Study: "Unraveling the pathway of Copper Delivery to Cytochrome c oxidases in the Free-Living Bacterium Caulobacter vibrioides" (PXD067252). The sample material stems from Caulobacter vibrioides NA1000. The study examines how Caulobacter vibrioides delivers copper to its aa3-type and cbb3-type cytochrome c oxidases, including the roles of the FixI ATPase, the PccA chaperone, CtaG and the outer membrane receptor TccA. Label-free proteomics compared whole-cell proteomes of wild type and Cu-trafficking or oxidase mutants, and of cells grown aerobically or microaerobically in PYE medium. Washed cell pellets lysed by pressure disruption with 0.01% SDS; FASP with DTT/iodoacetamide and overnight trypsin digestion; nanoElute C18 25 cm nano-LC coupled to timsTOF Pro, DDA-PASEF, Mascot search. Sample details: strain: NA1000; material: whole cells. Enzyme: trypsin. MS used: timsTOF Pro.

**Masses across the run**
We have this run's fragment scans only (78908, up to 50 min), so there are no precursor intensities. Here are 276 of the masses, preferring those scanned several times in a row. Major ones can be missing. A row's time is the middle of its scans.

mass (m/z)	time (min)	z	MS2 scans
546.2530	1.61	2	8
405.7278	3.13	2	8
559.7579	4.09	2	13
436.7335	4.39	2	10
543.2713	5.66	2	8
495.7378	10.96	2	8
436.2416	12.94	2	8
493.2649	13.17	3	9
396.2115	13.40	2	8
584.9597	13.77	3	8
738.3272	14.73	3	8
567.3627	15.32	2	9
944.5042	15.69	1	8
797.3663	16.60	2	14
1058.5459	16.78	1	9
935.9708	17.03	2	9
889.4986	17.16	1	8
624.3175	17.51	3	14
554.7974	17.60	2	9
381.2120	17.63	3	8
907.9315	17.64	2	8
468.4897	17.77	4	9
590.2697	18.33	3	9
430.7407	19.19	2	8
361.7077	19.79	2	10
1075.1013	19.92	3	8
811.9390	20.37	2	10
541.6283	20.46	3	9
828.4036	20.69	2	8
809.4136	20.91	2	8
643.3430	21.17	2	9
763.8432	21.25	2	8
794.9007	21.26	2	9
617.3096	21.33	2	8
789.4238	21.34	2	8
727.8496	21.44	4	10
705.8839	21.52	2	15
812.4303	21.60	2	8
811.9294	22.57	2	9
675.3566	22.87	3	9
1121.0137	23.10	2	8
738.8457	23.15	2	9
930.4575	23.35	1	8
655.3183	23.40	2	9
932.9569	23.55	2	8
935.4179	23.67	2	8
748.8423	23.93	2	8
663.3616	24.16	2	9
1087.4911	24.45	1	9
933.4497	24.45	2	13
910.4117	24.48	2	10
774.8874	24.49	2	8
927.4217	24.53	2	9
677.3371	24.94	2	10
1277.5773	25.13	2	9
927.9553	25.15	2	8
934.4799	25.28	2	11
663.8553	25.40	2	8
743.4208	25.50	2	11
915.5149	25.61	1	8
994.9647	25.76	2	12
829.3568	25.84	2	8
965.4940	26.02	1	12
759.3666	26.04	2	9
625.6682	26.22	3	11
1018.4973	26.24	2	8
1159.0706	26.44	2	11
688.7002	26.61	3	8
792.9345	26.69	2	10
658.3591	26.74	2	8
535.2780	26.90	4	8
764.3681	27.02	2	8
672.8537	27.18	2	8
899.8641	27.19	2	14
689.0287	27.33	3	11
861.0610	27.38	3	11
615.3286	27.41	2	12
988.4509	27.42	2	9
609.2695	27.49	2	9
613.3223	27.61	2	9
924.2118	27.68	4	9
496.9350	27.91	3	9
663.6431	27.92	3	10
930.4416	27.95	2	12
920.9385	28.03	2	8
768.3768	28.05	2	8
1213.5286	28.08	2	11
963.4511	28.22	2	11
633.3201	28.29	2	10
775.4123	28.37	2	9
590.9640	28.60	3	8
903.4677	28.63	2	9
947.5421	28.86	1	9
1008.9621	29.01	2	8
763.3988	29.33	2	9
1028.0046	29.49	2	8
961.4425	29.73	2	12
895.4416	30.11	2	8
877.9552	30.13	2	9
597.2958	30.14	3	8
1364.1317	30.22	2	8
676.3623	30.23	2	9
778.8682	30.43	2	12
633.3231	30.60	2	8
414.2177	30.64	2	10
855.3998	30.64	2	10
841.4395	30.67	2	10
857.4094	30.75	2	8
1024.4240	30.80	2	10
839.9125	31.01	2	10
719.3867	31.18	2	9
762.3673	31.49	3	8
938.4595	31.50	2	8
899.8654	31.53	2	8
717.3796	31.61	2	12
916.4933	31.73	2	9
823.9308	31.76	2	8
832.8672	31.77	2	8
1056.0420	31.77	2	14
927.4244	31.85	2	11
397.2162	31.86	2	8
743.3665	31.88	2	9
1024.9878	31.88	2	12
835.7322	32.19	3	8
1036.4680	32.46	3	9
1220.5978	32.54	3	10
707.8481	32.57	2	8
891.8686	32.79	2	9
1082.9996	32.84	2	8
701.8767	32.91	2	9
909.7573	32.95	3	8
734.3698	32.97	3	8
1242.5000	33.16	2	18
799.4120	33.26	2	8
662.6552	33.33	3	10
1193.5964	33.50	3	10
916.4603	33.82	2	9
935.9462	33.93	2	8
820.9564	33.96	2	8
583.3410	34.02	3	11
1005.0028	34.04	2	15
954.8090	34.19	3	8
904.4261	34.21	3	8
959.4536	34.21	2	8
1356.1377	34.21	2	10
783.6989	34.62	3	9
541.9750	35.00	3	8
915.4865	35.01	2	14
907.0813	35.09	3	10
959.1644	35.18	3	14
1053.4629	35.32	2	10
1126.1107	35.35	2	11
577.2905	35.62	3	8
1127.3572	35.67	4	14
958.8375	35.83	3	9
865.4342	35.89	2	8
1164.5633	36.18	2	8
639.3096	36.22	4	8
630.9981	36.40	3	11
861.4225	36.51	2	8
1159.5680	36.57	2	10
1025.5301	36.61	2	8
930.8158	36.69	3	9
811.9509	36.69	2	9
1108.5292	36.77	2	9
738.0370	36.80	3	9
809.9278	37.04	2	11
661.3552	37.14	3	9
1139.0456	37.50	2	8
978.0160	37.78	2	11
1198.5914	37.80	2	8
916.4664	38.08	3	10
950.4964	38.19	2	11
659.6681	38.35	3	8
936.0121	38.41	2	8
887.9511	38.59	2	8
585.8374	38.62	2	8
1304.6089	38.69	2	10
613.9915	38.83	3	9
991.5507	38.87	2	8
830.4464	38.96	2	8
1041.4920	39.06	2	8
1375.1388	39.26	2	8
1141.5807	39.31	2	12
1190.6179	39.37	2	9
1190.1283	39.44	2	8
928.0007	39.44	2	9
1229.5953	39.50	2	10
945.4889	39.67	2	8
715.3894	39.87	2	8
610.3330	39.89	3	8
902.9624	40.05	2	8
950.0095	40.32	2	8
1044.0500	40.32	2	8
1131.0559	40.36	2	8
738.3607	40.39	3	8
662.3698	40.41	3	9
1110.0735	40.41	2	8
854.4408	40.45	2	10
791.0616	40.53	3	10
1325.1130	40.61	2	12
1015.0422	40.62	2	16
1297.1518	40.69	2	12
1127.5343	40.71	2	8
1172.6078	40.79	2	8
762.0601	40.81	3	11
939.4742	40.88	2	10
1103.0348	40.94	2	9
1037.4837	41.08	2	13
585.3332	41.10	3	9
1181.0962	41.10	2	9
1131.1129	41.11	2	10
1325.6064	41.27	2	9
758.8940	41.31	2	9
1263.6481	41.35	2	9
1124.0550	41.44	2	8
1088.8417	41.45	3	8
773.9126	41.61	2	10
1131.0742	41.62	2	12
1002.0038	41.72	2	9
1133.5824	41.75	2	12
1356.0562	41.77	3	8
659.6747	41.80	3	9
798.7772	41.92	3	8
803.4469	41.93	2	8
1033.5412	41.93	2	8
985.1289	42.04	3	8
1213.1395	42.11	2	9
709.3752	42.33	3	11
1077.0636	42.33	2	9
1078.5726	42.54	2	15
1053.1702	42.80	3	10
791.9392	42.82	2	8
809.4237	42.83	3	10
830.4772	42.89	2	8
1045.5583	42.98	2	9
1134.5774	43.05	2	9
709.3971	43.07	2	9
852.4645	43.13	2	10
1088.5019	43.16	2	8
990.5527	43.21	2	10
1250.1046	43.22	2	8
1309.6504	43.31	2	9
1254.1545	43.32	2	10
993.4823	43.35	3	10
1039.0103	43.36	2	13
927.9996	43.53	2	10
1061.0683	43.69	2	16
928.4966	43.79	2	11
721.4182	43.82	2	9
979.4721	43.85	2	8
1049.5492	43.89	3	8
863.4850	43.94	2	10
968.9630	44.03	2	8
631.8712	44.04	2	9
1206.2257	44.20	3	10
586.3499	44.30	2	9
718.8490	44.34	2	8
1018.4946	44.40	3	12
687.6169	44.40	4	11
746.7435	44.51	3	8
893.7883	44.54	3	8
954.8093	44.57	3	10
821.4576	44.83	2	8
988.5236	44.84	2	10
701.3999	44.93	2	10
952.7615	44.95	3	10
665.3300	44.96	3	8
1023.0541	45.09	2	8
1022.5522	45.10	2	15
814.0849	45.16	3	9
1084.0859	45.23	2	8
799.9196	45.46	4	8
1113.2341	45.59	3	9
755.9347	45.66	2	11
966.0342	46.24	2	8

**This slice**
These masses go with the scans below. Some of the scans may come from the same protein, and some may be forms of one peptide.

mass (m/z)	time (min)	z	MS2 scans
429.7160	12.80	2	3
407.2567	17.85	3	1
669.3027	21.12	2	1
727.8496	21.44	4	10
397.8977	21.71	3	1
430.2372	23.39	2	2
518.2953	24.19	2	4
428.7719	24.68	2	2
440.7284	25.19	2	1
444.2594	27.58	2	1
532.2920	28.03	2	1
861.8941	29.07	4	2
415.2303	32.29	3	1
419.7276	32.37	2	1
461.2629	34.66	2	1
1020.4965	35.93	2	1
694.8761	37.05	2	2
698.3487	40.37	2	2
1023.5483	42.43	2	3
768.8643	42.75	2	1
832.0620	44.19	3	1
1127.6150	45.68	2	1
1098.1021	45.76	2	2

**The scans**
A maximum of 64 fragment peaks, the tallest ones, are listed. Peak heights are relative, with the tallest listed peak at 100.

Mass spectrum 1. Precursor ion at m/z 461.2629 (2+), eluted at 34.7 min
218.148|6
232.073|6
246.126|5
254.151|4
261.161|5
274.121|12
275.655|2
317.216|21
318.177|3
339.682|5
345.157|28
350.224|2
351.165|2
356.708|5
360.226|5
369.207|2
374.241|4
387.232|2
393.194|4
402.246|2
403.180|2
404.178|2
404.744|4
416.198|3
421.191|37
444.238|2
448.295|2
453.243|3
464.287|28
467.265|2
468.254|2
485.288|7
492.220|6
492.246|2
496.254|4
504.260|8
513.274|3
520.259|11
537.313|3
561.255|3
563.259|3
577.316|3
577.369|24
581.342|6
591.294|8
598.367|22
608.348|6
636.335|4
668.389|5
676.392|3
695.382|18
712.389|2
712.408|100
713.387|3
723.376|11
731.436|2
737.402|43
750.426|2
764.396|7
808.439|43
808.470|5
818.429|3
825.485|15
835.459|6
Suggested sequence: LAC(+57.02)LFVAK, 99%
Interpreted peaks: 218.148 [y2], 317.216 [y3], 464.287 [y4], 577.369 [y5], 737.402 [y6], 369.207 [y6++], 808.439 [y7], 345.157 [b3], 360.226 [internal LFV], 421.191 [internal C(+57.02)LF], 520.259 [internal C(+57.02)LFV]

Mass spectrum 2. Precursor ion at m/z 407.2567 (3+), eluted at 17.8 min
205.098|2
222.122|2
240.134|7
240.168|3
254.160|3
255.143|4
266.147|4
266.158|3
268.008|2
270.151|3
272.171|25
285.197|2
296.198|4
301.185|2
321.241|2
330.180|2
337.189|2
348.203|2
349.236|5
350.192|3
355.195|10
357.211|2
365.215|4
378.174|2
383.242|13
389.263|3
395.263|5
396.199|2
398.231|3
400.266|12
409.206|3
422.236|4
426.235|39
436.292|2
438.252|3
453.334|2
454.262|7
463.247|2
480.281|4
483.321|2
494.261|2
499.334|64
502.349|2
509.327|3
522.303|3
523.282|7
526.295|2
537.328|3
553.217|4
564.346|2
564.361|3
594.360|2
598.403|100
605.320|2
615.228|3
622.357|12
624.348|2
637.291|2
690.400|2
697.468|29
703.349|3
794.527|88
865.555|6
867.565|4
Suggested sequence: KEPAPVVVKPR, 99%
Interpreted peaks: 272.171 [y2], 400.266 [y3], 499.334 [y4], 598.403 [y5], 697.468 [y6], 349.236 [y6++], 794.527 [y7], 865.555 [y8], 355.195 [b3], 426.235 [b4], 523.282 [b5], 622.357 [b6], 254.160 [y2-H2O], 255.143 [y2-NH3], 383.242 [y3-NH3], 537.328 [y10-H2O++], 240.134 [b2-H2O], 337.189 [b3-H2O], 409.206 [b4-NH3], 605.320 [b6-NH3], 594.360 [a6], 266.147 [internal PAP], 296.198 [internal PVV], 365.215 [internal PAPV], 395.263 [internal PVVV]

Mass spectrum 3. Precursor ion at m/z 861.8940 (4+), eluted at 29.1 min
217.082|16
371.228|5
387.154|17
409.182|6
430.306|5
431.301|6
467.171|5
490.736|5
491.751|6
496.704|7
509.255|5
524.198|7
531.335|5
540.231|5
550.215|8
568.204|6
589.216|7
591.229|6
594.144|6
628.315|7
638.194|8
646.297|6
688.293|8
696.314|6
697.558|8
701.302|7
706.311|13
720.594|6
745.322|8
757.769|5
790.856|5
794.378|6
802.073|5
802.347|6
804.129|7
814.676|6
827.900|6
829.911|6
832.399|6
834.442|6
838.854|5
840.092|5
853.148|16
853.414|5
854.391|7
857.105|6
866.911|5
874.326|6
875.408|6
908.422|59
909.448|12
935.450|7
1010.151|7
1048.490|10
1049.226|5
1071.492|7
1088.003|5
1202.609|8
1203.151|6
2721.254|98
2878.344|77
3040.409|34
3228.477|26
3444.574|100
Suggested sequence: TDSTYGVPGHAHEHEGEAEAGHEEESAVTIGLK, 60%; none of these, 40%
Interpreted peaks: 430.306 [y4], 875.408 [y25+++], 2721.254 [y26], 3040.409 [y29], 3228.477 [y31], 217.082 [b2], 745.322 [b14++], 540.231 [b15+++], 387.154 [b4-H2O], 550.215 [b5-H2O], 706.311 [b7-H2O], 3444.574 [p], 371.228 [internal VTIG]

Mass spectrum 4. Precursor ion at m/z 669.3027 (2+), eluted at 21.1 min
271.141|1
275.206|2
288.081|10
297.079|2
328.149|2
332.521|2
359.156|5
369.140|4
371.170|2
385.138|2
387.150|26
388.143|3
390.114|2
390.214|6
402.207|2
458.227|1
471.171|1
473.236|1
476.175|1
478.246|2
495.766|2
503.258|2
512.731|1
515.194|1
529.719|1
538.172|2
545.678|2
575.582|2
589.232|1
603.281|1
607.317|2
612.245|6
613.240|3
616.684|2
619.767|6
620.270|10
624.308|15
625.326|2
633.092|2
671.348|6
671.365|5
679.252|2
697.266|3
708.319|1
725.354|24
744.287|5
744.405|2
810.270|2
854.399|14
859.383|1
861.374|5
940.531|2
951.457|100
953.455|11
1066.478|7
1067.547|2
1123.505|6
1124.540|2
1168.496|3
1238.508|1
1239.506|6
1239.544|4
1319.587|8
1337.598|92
Suggested sequence: VN(+0.98)GDPETFSSQR, 99%
Interpreted peaks: 390.214 [y3], 624.308 [y5], 725.354 [y6], 854.399 [y7], 951.457 [y8], 1066.478 [y9], 1123.505 [y10], 1238.508 [y11], 619.767 [y11++], 387.150 [b4], 613.240 [b6], 861.374 [b8], 708.319 [y6-NH3], 369.140 [b4-H2O], 697.266 [b7-NH3], 359.156 [a4], 1337.598 [p], 288.081 [internal N(+0.98)GD], 328.149 [internal PET], 385.138 [internal N(+0.98)GDP]

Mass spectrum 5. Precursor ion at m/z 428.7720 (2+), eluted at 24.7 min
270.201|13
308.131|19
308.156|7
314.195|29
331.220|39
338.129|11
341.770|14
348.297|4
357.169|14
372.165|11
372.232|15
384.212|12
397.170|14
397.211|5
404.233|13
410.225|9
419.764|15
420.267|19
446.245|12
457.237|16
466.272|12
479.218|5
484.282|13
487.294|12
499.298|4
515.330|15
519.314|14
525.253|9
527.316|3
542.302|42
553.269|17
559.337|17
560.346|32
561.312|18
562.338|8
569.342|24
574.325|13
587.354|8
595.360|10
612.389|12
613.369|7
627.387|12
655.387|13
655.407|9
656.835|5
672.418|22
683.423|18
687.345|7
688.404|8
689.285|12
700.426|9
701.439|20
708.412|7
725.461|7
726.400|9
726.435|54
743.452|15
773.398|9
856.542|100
Suggested sequence: LAILDRR, 90%
Interpreted peaks: 331.220 [y2], 446.245 [y3], 559.337 [y4], 672.418 [y5], 743.452 [y6], 372.232 [y6++], 314.195 [y2-NH3], 542.302 [y4-NH3], 655.387 [y5-NH3], 726.435 [y6-NH3], 419.764 [p-H2O++], 420.267 [p-NH3++], 856.542 [p]

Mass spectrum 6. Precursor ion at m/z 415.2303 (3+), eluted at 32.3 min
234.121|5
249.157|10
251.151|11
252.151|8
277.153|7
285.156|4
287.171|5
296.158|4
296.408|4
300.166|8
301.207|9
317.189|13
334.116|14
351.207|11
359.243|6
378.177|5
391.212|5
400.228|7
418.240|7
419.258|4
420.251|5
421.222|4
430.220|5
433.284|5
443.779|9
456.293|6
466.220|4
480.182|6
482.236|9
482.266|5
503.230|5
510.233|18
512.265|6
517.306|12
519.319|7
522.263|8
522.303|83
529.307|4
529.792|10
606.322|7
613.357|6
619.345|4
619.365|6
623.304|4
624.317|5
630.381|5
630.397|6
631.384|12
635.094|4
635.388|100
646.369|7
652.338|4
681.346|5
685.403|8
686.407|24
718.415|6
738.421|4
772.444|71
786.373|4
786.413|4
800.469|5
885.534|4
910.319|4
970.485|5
Suggested sequence: VSGDLHLYIAR, 99%
Interpreted peaks: 359.243 [y3], 522.303 [y4], 635.388 [y5], 772.444 [y6], 885.534 [y7]

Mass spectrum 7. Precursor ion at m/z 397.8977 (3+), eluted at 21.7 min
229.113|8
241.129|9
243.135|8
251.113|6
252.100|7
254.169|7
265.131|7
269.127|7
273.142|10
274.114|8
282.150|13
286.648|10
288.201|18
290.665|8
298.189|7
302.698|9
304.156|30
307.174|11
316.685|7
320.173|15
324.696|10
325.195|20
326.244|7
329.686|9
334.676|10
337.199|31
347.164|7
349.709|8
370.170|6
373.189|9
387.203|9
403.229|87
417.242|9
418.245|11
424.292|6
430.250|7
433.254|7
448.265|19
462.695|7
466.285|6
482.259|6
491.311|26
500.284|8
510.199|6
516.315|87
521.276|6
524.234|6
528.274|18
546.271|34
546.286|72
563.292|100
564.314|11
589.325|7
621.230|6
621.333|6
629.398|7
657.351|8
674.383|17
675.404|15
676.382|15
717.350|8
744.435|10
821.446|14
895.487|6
Suggested sequence: RYKDILVER, 99%
Interpreted peaks: 304.156 [y2], 403.229 [y3], 516.315 [y4], 629.398 [y5], 744.435 [y6], 320.173 [b2], 448.265 [b3], 563.292 [b4], 282.150 [b4++], 676.382 [b5], 430.250 [b3-H2O], 546.271 [b4-NH3], 273.142 [b4-H2O++], 329.686 [b5-H2O++], 500.284 [b8-H2O++], 326.244 [internal ILV]

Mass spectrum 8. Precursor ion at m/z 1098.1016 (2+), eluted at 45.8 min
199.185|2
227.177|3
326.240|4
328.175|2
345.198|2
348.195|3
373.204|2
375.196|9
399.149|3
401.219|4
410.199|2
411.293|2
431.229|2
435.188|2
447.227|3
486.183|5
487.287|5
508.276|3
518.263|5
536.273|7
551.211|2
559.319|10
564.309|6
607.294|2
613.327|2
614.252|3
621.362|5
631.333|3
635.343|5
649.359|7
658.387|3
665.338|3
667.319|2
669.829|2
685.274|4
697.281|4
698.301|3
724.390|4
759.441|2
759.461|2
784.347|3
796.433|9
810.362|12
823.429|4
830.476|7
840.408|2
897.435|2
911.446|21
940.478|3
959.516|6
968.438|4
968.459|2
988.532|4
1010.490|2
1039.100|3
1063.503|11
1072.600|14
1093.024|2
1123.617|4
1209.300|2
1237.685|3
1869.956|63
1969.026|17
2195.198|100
Suggested sequence: LIVPDDASGAAIIEATVALAER, 90%
Interpreted peaks: 375.196 [y3], 559.319 [y5], 658.387 [y6], 759.441 [y7], 830.476 [y8], 959.516 [y9], 1072.600 [y10], 1869.956 [y19], 1969.026 [y20], 227.177 [b2], 326.240 [b3], 724.390 [b7], 1123.617 [b12], 635.343 [b6-H2O], 2195.198 [p], 399.149 [internal PDDA], 486.183 [internal PDDAS]

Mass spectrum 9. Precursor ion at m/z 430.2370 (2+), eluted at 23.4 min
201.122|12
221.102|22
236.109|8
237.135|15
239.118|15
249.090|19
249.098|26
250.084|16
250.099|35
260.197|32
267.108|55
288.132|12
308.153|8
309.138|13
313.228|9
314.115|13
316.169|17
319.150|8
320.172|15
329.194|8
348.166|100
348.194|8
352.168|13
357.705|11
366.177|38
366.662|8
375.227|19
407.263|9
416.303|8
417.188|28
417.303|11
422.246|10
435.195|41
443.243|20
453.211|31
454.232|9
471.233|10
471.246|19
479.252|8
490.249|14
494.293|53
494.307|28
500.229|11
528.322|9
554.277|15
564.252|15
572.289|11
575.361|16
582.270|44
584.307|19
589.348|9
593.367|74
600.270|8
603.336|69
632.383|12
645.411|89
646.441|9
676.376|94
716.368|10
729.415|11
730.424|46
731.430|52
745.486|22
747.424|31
Suggested sequence: EHVSFLK, 99%
Interpreted peaks: 260.197 [y2], 407.263 [y3], 494.293 [y4], 593.367 [y5], 730.424 [y6], 267.108 [b2], 366.177 [b3], 453.211 [b4], 600.270 [b5], 575.361 [y5-H2O], 249.098 [b2-H2O], 348.166 [b3-H2O], 435.195 [b4-H2O], 582.270 [b5-H2O], 239.118 [a2], 348.194 [internal SFL], 471.233 [internal HVSF]

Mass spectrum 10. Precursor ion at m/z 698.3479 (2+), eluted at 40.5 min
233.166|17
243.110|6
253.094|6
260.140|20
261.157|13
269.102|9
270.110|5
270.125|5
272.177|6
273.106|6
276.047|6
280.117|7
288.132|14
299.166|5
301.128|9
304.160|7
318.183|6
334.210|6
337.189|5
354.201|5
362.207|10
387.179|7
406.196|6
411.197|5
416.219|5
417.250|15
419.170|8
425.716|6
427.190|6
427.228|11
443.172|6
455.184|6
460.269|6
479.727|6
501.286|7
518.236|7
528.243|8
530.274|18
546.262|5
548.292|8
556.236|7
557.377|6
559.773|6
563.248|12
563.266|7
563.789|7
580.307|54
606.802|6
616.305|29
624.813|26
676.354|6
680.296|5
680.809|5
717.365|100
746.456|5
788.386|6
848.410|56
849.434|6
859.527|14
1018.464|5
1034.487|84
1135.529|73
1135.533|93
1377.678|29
Suggested sequence: FLTWMHYLER, 99%
Interpreted peaks: 304.160 [y2], 417.250 [y3], 580.307 [y4], 717.365 [y5], 848.410 [y6], 1034.487 [y7], 1135.533 [y8], 624.813 [y9++], 261.157 [b2], 362.207 [b3], 548.292 [b4], 616.305 [y9-NH3++], 530.274 [b4-H2O], 233.166 [a2], 334.210 [a3], 260.140 [internal TW-CO], 270.125 [internal TW-H2O], 288.132 [internal TW], 301.128 [internal HY], 406.196 [internal YLE], 455.184 [internal WMH], 556.236 [internal TWMH]

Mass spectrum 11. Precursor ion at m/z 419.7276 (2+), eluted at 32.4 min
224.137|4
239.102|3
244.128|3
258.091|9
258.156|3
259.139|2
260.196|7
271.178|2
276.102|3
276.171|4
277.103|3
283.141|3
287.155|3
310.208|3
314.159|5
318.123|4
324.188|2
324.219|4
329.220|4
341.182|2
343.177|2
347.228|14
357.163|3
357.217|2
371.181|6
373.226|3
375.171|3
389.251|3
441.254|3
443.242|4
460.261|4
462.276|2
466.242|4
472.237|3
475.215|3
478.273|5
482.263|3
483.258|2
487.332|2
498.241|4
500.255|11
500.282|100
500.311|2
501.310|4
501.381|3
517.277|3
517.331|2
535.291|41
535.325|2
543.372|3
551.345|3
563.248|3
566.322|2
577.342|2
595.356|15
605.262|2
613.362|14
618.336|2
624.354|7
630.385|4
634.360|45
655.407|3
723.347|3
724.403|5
Suggested sequence: GFVGMSIK, 99%
Interpreted peaks: 260.196 [y2], 347.228 [y3], 478.273 [y4], 535.291 [y5], 634.360 [y6], 329.220 [y3-H2O], 460.261 [y4-H2O], 517.277 [y5-H2O], 343.177 [b4-H2O], 276.171 [a3], 258.091 [internal GMS-H2O], 276.102 [internal GMS], 375.171 [internal VGMS]

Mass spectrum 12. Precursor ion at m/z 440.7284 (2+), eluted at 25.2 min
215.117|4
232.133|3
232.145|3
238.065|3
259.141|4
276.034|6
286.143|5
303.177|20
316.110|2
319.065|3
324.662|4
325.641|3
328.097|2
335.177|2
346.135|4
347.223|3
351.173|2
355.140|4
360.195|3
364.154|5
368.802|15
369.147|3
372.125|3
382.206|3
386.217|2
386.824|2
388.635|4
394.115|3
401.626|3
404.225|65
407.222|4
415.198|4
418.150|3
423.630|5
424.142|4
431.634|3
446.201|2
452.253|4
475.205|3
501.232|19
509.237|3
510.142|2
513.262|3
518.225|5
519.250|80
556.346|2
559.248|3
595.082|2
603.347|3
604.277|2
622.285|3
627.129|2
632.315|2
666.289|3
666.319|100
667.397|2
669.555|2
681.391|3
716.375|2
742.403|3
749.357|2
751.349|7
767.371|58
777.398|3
Suggested sequence: LTFDTAGR, 99%
Interpreted peaks: 303.177 [y3], 404.225 [y4], 519.250 [y5], 666.319 [y6], 767.371 [y7], 215.117 [y2-NH3], 386.217 [y4-H2O], 324.662 [y6-H2O++], 749.357 [y7-H2O]

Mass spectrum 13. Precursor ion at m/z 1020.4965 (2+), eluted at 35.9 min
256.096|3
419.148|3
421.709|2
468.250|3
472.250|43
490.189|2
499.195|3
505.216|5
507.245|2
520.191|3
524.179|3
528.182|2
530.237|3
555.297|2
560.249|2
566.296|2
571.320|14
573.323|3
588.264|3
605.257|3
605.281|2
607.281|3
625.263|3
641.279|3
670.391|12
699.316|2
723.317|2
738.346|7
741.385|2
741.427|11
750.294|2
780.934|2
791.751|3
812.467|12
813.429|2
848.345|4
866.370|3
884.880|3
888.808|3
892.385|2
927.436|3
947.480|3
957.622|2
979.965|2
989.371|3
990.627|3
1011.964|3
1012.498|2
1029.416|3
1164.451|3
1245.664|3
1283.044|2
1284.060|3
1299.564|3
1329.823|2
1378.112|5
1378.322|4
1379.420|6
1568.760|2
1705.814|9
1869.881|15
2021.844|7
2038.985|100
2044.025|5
Suggested sequence: VAYNGTMGAYAEAAVVPAER, 90%
Interpreted peaks: 472.250 [y4], 571.320 [y5], 670.391 [y6], 741.427 [y7], 812.467 [y8], 1869.881 [y18], 1299.564 [b13], 1568.760 [b16], 848.345 [b9-NH3], 1011.964 [p-NH3++]

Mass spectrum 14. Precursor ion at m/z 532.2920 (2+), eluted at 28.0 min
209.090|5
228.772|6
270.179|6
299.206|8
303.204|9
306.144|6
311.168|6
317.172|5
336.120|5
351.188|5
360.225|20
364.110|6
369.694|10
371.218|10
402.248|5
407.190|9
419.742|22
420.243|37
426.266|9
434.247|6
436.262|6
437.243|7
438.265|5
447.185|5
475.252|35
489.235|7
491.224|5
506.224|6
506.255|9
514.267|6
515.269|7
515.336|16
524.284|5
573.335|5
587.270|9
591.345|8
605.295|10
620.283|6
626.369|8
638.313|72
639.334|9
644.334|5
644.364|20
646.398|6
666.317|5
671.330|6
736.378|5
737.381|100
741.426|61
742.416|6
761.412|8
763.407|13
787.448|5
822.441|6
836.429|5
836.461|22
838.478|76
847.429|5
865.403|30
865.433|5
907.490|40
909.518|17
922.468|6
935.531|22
Suggested sequence: GVAVVYDGVGK, 99%
Interpreted peaks: 303.204 [y3], 360.225 [y4], 475.252 [y5], 638.313 [y6], 737.381 [y7], 836.461 [y8], 907.490 [y9], 426.266 [b5], 270.179 [internal VAV], 336.120 [internal YDG]
Further peaks fit a co-eluting peptide: EPPPELLNR (2+, m/z 532.79): 402.248 [y3], 741.426 [y6], 838.478 [y7], 935.531 [y8]

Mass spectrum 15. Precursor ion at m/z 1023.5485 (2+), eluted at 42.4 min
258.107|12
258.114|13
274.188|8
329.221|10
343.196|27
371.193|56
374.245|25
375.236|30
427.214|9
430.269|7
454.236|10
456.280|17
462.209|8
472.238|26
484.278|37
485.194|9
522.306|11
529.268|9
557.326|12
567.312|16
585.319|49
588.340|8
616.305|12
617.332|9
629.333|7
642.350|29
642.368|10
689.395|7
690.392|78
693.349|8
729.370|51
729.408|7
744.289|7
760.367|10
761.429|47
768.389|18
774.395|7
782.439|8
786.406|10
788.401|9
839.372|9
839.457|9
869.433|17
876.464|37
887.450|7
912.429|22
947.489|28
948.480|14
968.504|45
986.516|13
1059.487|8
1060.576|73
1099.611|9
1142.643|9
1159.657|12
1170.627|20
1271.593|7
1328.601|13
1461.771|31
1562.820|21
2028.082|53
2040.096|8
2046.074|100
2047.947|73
Suggested sequence: ADAIITGSGTVLADAPAFTVR, 99%
Interpreted peaks: 274.188 [y2], 375.236 [y3], 522.306 [y4], 690.392 [y6], 761.429 [y7], 876.464 [y8], 947.489 [y9], 1060.576 [y10], 1159.657 [y11], 1461.771 [y15], 1562.820 [y16], 258.107 [b3], 371.193 [b4], 484.278 [b5], 585.319 [b6], 642.350 [b7], 729.370 [b8], 786.406 [b9], 887.450 [b10], 986.516 [b11], 1099.611 [b12], 1170.627 [b13], 1142.643 [y11-NH3], 567.312 [b6-H2O], 768.389 [b9-H2O], 869.433 [b10-H2O], 968.504 [b11-H2O], 343.196 [a4], 456.280 [a5], 557.326 [a6]

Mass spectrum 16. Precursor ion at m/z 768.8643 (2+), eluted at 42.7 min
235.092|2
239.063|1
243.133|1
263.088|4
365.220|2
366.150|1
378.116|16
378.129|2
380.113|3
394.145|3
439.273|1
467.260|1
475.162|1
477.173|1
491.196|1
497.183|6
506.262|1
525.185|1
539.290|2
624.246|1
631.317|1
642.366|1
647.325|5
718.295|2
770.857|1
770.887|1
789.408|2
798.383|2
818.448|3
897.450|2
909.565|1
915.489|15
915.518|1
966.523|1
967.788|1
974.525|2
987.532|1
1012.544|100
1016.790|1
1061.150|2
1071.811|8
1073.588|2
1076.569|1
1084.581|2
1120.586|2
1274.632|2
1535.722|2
Suggested sequence: MMDFPPGLSALSDR, 90%
Interpreted peaks: 818.448 [y8], 915.489 [y9], 1012.544 [y10], 1274.632 [y12], 263.088 [b2], 378.116 [b3], 525.185 [b4], 235.092 [a2], 365.220 [internal PPGL], 394.145 [internal MDF], 491.196 [internal MDFP]

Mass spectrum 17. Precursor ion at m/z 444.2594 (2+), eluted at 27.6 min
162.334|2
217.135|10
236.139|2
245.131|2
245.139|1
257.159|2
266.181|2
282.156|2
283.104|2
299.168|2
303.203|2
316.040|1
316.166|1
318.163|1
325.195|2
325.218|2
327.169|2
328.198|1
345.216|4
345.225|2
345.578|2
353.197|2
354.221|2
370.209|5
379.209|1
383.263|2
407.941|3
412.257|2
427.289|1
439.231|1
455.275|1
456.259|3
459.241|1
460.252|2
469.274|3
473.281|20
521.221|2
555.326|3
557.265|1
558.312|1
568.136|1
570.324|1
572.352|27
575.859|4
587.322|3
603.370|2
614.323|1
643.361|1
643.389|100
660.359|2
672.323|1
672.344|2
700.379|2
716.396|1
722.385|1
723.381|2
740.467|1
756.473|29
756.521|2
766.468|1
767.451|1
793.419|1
Suggested sequence: MLAVQAVR, 99%
Interpreted peaks: 345.225 [y3], 473.281 [y4], 572.352 [y5], 643.389 [y6], 756.473 [y7], 245.131 [b2], 316.166 [b3], 257.159 [y2-NH3], 328.198 [y3-NH3], 455.275 [y4-H2O], 456.259 [y4-NH3], 555.326 [y5-NH3], 217.135 [a2], 299.168 [internal AVQ], 370.209 [internal AVQA], 412.257 [internal LAVQ]

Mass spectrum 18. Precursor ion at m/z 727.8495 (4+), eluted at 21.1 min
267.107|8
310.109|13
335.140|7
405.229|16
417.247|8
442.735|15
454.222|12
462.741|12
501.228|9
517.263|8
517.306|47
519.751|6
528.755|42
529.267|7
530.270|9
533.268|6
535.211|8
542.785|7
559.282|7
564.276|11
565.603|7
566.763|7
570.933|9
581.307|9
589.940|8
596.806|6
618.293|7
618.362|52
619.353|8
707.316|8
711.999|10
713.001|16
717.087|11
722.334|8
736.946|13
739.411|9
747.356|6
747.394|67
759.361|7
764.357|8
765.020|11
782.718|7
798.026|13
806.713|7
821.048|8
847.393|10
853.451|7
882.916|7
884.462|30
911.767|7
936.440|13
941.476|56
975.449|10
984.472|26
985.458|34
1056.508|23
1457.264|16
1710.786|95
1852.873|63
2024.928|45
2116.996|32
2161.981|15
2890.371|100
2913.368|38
Suggested sequence: unassigned
Several fragments fit a peptide of similar m/z: SMNNVGRPTRPEAANDAANGHETLTGAR (4+, m/z 727.60): 517.306 [y5], 759.361 [b7], 884.462 [y8], 941.476 [y9], 1852.873 [b18]

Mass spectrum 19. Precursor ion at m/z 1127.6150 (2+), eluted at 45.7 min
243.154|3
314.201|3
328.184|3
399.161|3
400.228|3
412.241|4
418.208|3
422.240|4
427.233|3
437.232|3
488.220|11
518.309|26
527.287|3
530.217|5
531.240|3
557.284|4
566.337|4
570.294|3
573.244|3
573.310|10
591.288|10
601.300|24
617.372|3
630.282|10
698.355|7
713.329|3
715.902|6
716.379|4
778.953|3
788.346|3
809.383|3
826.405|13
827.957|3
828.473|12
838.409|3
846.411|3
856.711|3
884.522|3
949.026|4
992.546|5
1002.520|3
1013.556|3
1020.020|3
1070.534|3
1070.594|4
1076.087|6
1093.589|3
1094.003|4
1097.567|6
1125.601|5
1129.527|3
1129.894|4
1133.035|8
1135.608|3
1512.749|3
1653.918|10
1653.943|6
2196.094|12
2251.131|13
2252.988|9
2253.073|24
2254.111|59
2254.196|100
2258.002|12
Suggested sequence: AMGVELPQPVAPVANYVPFVR, 90%
Interpreted peaks: 518.309 [y4], 617.372 [y5], 1653.918 [y15], 488.220 [b5], 601.300 [b6], 698.355 [b7], 826.405 [b8], 1093.589 [b11], 809.383 [b8-NH3], 573.310 [a6], 2254.196 [p]

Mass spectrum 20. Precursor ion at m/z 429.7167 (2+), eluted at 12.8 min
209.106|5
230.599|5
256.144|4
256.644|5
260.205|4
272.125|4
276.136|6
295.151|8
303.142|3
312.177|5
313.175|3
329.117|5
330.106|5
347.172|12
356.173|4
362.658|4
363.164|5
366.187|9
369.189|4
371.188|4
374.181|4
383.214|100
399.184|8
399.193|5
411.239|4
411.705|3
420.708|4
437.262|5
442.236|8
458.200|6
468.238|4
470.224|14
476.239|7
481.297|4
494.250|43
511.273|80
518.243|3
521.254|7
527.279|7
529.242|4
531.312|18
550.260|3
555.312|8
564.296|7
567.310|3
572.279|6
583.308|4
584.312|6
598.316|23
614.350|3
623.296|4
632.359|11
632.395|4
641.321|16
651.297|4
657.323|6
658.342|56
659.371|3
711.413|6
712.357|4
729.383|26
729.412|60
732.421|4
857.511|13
Suggested sequence: EAFQAHR, 99%
Interpreted peaks: 312.177 [y2], 383.214 [y3], 511.273 [y4], 658.342 [y5], 729.383 [y6], 295.151 [y2-NH3], 366.187 [y3-NH3], 494.250 [y4-NH3], 641.321 [y5-NH3], 712.357 [y6-NH3], 458.200 [b4-H2O], 529.242 [b5-H2O], 420.708 [p-H2O++], 276.136 [internal FQ], 347.172 [internal AFQ]
Further peaks fit a co-eluting peptide: KPTAEALK (2+, m/z 429.26): 527.279 [b5], 531.312 [y5], 598.316 [b6], 632.359 [y6], 729.412 [y7]

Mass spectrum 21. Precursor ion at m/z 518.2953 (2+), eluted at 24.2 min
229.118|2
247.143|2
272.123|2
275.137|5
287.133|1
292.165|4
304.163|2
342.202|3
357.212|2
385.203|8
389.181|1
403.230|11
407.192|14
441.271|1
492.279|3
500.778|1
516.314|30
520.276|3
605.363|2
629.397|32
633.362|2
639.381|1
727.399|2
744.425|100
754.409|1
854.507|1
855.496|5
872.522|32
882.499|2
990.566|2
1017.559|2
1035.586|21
Compared with scan 7, this peptide measures about 156.10 Da lighter. Recurring here: scan 7's y2, y3, y4, y5 and y6. Moved by the same mass: scan 7's b3 to 292.165 (b2 here), b4 to 407.192 (b3 here), b5 to 520.276 (b4 here).
Suggested sequence: YKDILVER, 99%
Interpreted peaks: 304.163 [y2], 403.230 [y3], 516.314 [y4], 629.397 [y5], 744.425 [y6], 872.522 [y7], 292.165 [b2], 407.192 [b3], 520.276 [b4], 633.362 [b5], 287.133 [y2-NH3], 727.399 [y6-NH3], 854.507 [y7-H2O], 855.496 [y7-NH3], 275.137 [b2-NH3], 389.181 [b3-H2O], 492.279 [a4], 605.363 [a5], 1035.586 [p], 229.118 [internal DI], 342.202 [internal DIL], 357.212 [internal KDI], 441.271 [internal DILV]

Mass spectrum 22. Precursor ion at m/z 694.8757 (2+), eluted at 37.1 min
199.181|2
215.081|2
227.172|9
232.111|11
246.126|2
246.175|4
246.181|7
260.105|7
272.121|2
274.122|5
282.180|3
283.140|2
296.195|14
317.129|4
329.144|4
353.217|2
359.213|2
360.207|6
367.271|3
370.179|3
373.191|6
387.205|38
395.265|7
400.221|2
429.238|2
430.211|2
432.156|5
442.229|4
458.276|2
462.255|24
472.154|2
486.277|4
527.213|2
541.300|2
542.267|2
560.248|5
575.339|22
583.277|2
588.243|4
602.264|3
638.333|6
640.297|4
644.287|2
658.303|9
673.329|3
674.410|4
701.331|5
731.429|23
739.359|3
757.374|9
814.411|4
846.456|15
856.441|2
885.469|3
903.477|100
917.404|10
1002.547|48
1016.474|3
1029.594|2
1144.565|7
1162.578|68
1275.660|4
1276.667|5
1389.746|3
Suggested sequence: ILC(+57.02)VGDGVITDVK, 99%
Interpreted peaks: 246.181 [y2], 462.255 [y4], 575.339 [y5], 674.410 [y6], 731.429 [y7], 846.456 [y8], 903.477 [y9], 1002.547 [y10], 1162.578 [y11], 1275.660 [y12], 638.333 [y12++], 227.172 [b2], 387.205 [b3], 486.277 [b4], 814.411 [b8], 885.469 [y9-H2O], 1144.565 [y11-H2O], 199.181 [a2], 359.213 [a3], 458.276 [a4], 232.111 [internal C(+57.02)V-CO], 246.126 [internal LC(+57.02)-CO], 260.105 [internal C(+57.02)V], 274.122 [internal LC(+57.02)], 317.129 [internal C(+57.02)VG], 329.144 [internal VGDG], 373.191 [internal LC(+57.02)V], 430.211 [internal LC(+57.02)VG], 432.156 [internal C(+57.02)VGD], 1276.667 [y12 isotope]

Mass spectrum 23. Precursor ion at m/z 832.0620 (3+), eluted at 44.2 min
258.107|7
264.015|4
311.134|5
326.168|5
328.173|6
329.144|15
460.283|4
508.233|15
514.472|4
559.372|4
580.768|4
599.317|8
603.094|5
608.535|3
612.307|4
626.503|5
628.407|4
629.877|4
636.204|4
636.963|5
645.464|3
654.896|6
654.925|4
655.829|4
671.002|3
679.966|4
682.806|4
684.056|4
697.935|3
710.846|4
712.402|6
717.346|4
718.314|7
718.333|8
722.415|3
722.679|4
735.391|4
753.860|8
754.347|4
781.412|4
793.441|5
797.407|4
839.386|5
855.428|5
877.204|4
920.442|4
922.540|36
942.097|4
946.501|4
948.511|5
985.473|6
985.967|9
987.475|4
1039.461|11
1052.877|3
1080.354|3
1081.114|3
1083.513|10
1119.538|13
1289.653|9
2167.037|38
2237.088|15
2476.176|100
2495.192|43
Suggested sequence: QEAPVMWHPEPMGGPGFWALTR, 90%
Interpreted peaks: 460.283 [y4], 793.441 [y6], 1289.653 [y12], 985.473 [y17++], 1083.513 [y19++], 2237.088 [y20], 258.107 [b2], 329.144 [b3], 311.134 [b3-H2O], 508.233 [b5-NH3], 985.967 [y17++ isotope]

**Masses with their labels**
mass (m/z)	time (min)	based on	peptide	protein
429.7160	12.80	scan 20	EAFQAHR	mraZ
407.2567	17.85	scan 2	KEPAPVVVKPR	NnrU family membrane protein (A0A0H3C4H8)
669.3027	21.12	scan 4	VN(+0.98)GDPETFSSQR	Cytochrome P450 CypX (A0A0H3C733)
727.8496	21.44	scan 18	unknown	-
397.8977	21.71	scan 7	RYKDILVER	astD2
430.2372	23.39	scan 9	EHVSFLK	TonB-dependent receptor (A0A0H3C421)
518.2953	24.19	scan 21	YKDILVER	astD2
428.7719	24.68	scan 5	LAILDRR	Riboflavin biosynthesis protein RibD (A0A0H3C5Y7)
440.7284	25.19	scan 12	LTFDTAGR	mraZ
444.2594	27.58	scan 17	MLAVQAVR	qor
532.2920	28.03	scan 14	GVAVVYDGVGK	qor
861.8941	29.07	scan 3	TDSTYGVPGHAHEHEGEAEAGHEEESAVTIGLK (uncertain)	TonB-dependent receptor (A0A0H3C421), if the peptide is right
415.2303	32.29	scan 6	VSGDLHLYIAR	TonB-dependent receptor (A0A0H3C421)
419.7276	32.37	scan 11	GFVGMSIK	TonB-dependent receptor (A0A0H3C421)
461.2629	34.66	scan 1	LAC(+57.02)LFVAK	HAD superfamily sugar phosphatase (A0A0H3C7P2)
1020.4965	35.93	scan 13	VAYNGTMGAYAEAAVVPAER	qor (or a close relative)
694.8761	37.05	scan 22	ILC(+57.02)VGDGVITDVK	HAD superfamily sugar phosphatase (A0A0H3C7P2)
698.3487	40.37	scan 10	FLTWMHYLER	Cytochrome P450 CypX (A0A0H3C733)
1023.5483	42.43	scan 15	ADAIITGSGTVLADAPAFTVR	Riboflavin biosynthesis protein RibD (A0A0H3C5Y7)
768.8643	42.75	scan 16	MMDFPPGLSALSDR	HAD superfamily sugar phosphatase (A0A0H3C7P2)
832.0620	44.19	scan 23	QEAPVMWHPEPMGGPGFWALTR	Cytochrome P450 CypX (A0A0H3C733)
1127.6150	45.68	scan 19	AMGVELPQPVAPVANYVPFVR	Endoribonuclease L-PSP (A0A0H3CA66)
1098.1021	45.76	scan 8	LIVPDDASGAAIIEATVALAER	astD2

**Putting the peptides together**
- Scans 1, 16 and 22: 3 peptides of HAD superfamily sugar phosphatase (CCNA_00742, A0A0H3C7P2). These scans cover residues 1-14, 221-233 and 240-247 of its 286 residues.
- Scans 4, 10 and 23: 3 peptides of Cytochrome P450 CypX (CCNA_00995, A0A0H3C733). These scans cover residues 49-70, 77-88 and 194-203 of its 444 residues.
- Scans 5 and 15: 2 peptides of Riboflavin biosynthesis protein RibD (CCNA_00929, A0A0H3C5Y7). These scans cover residues 208-228 and 240-246 of its 331 residues.
- Scans 6, 9 and 11: 3 peptides of TonB-dependent receptor (CCNA_00214, A0A0H3C421). These scans cover residues 263-270, 504-514 and 657-663 of its 681 residues. Scan 3 may belong here too.
- Scans 7, 8 and 21: 3 peptides of N-succinylglutamate 5-semialdehyde dehydrogenase 2 (astD2, Q9A7W2). These scans cover residues 69-77 and 285-306 of its 485 residues.
- Scans 12 and 20: 2 peptides of Transcriptional regulator MraZ (mraZ, B8H0A3). These scans cover residues 83-90 and 122-128 of its 156 residues.
- Scans 13, 14 and 17: 3 peptides of Quinone oxidoreductase (qor, A0A0H3CEK4). These scans cover residues 1-8, 83-102 and 206-216 of its 321 residues. 1 of the peptides could also come from a close relative.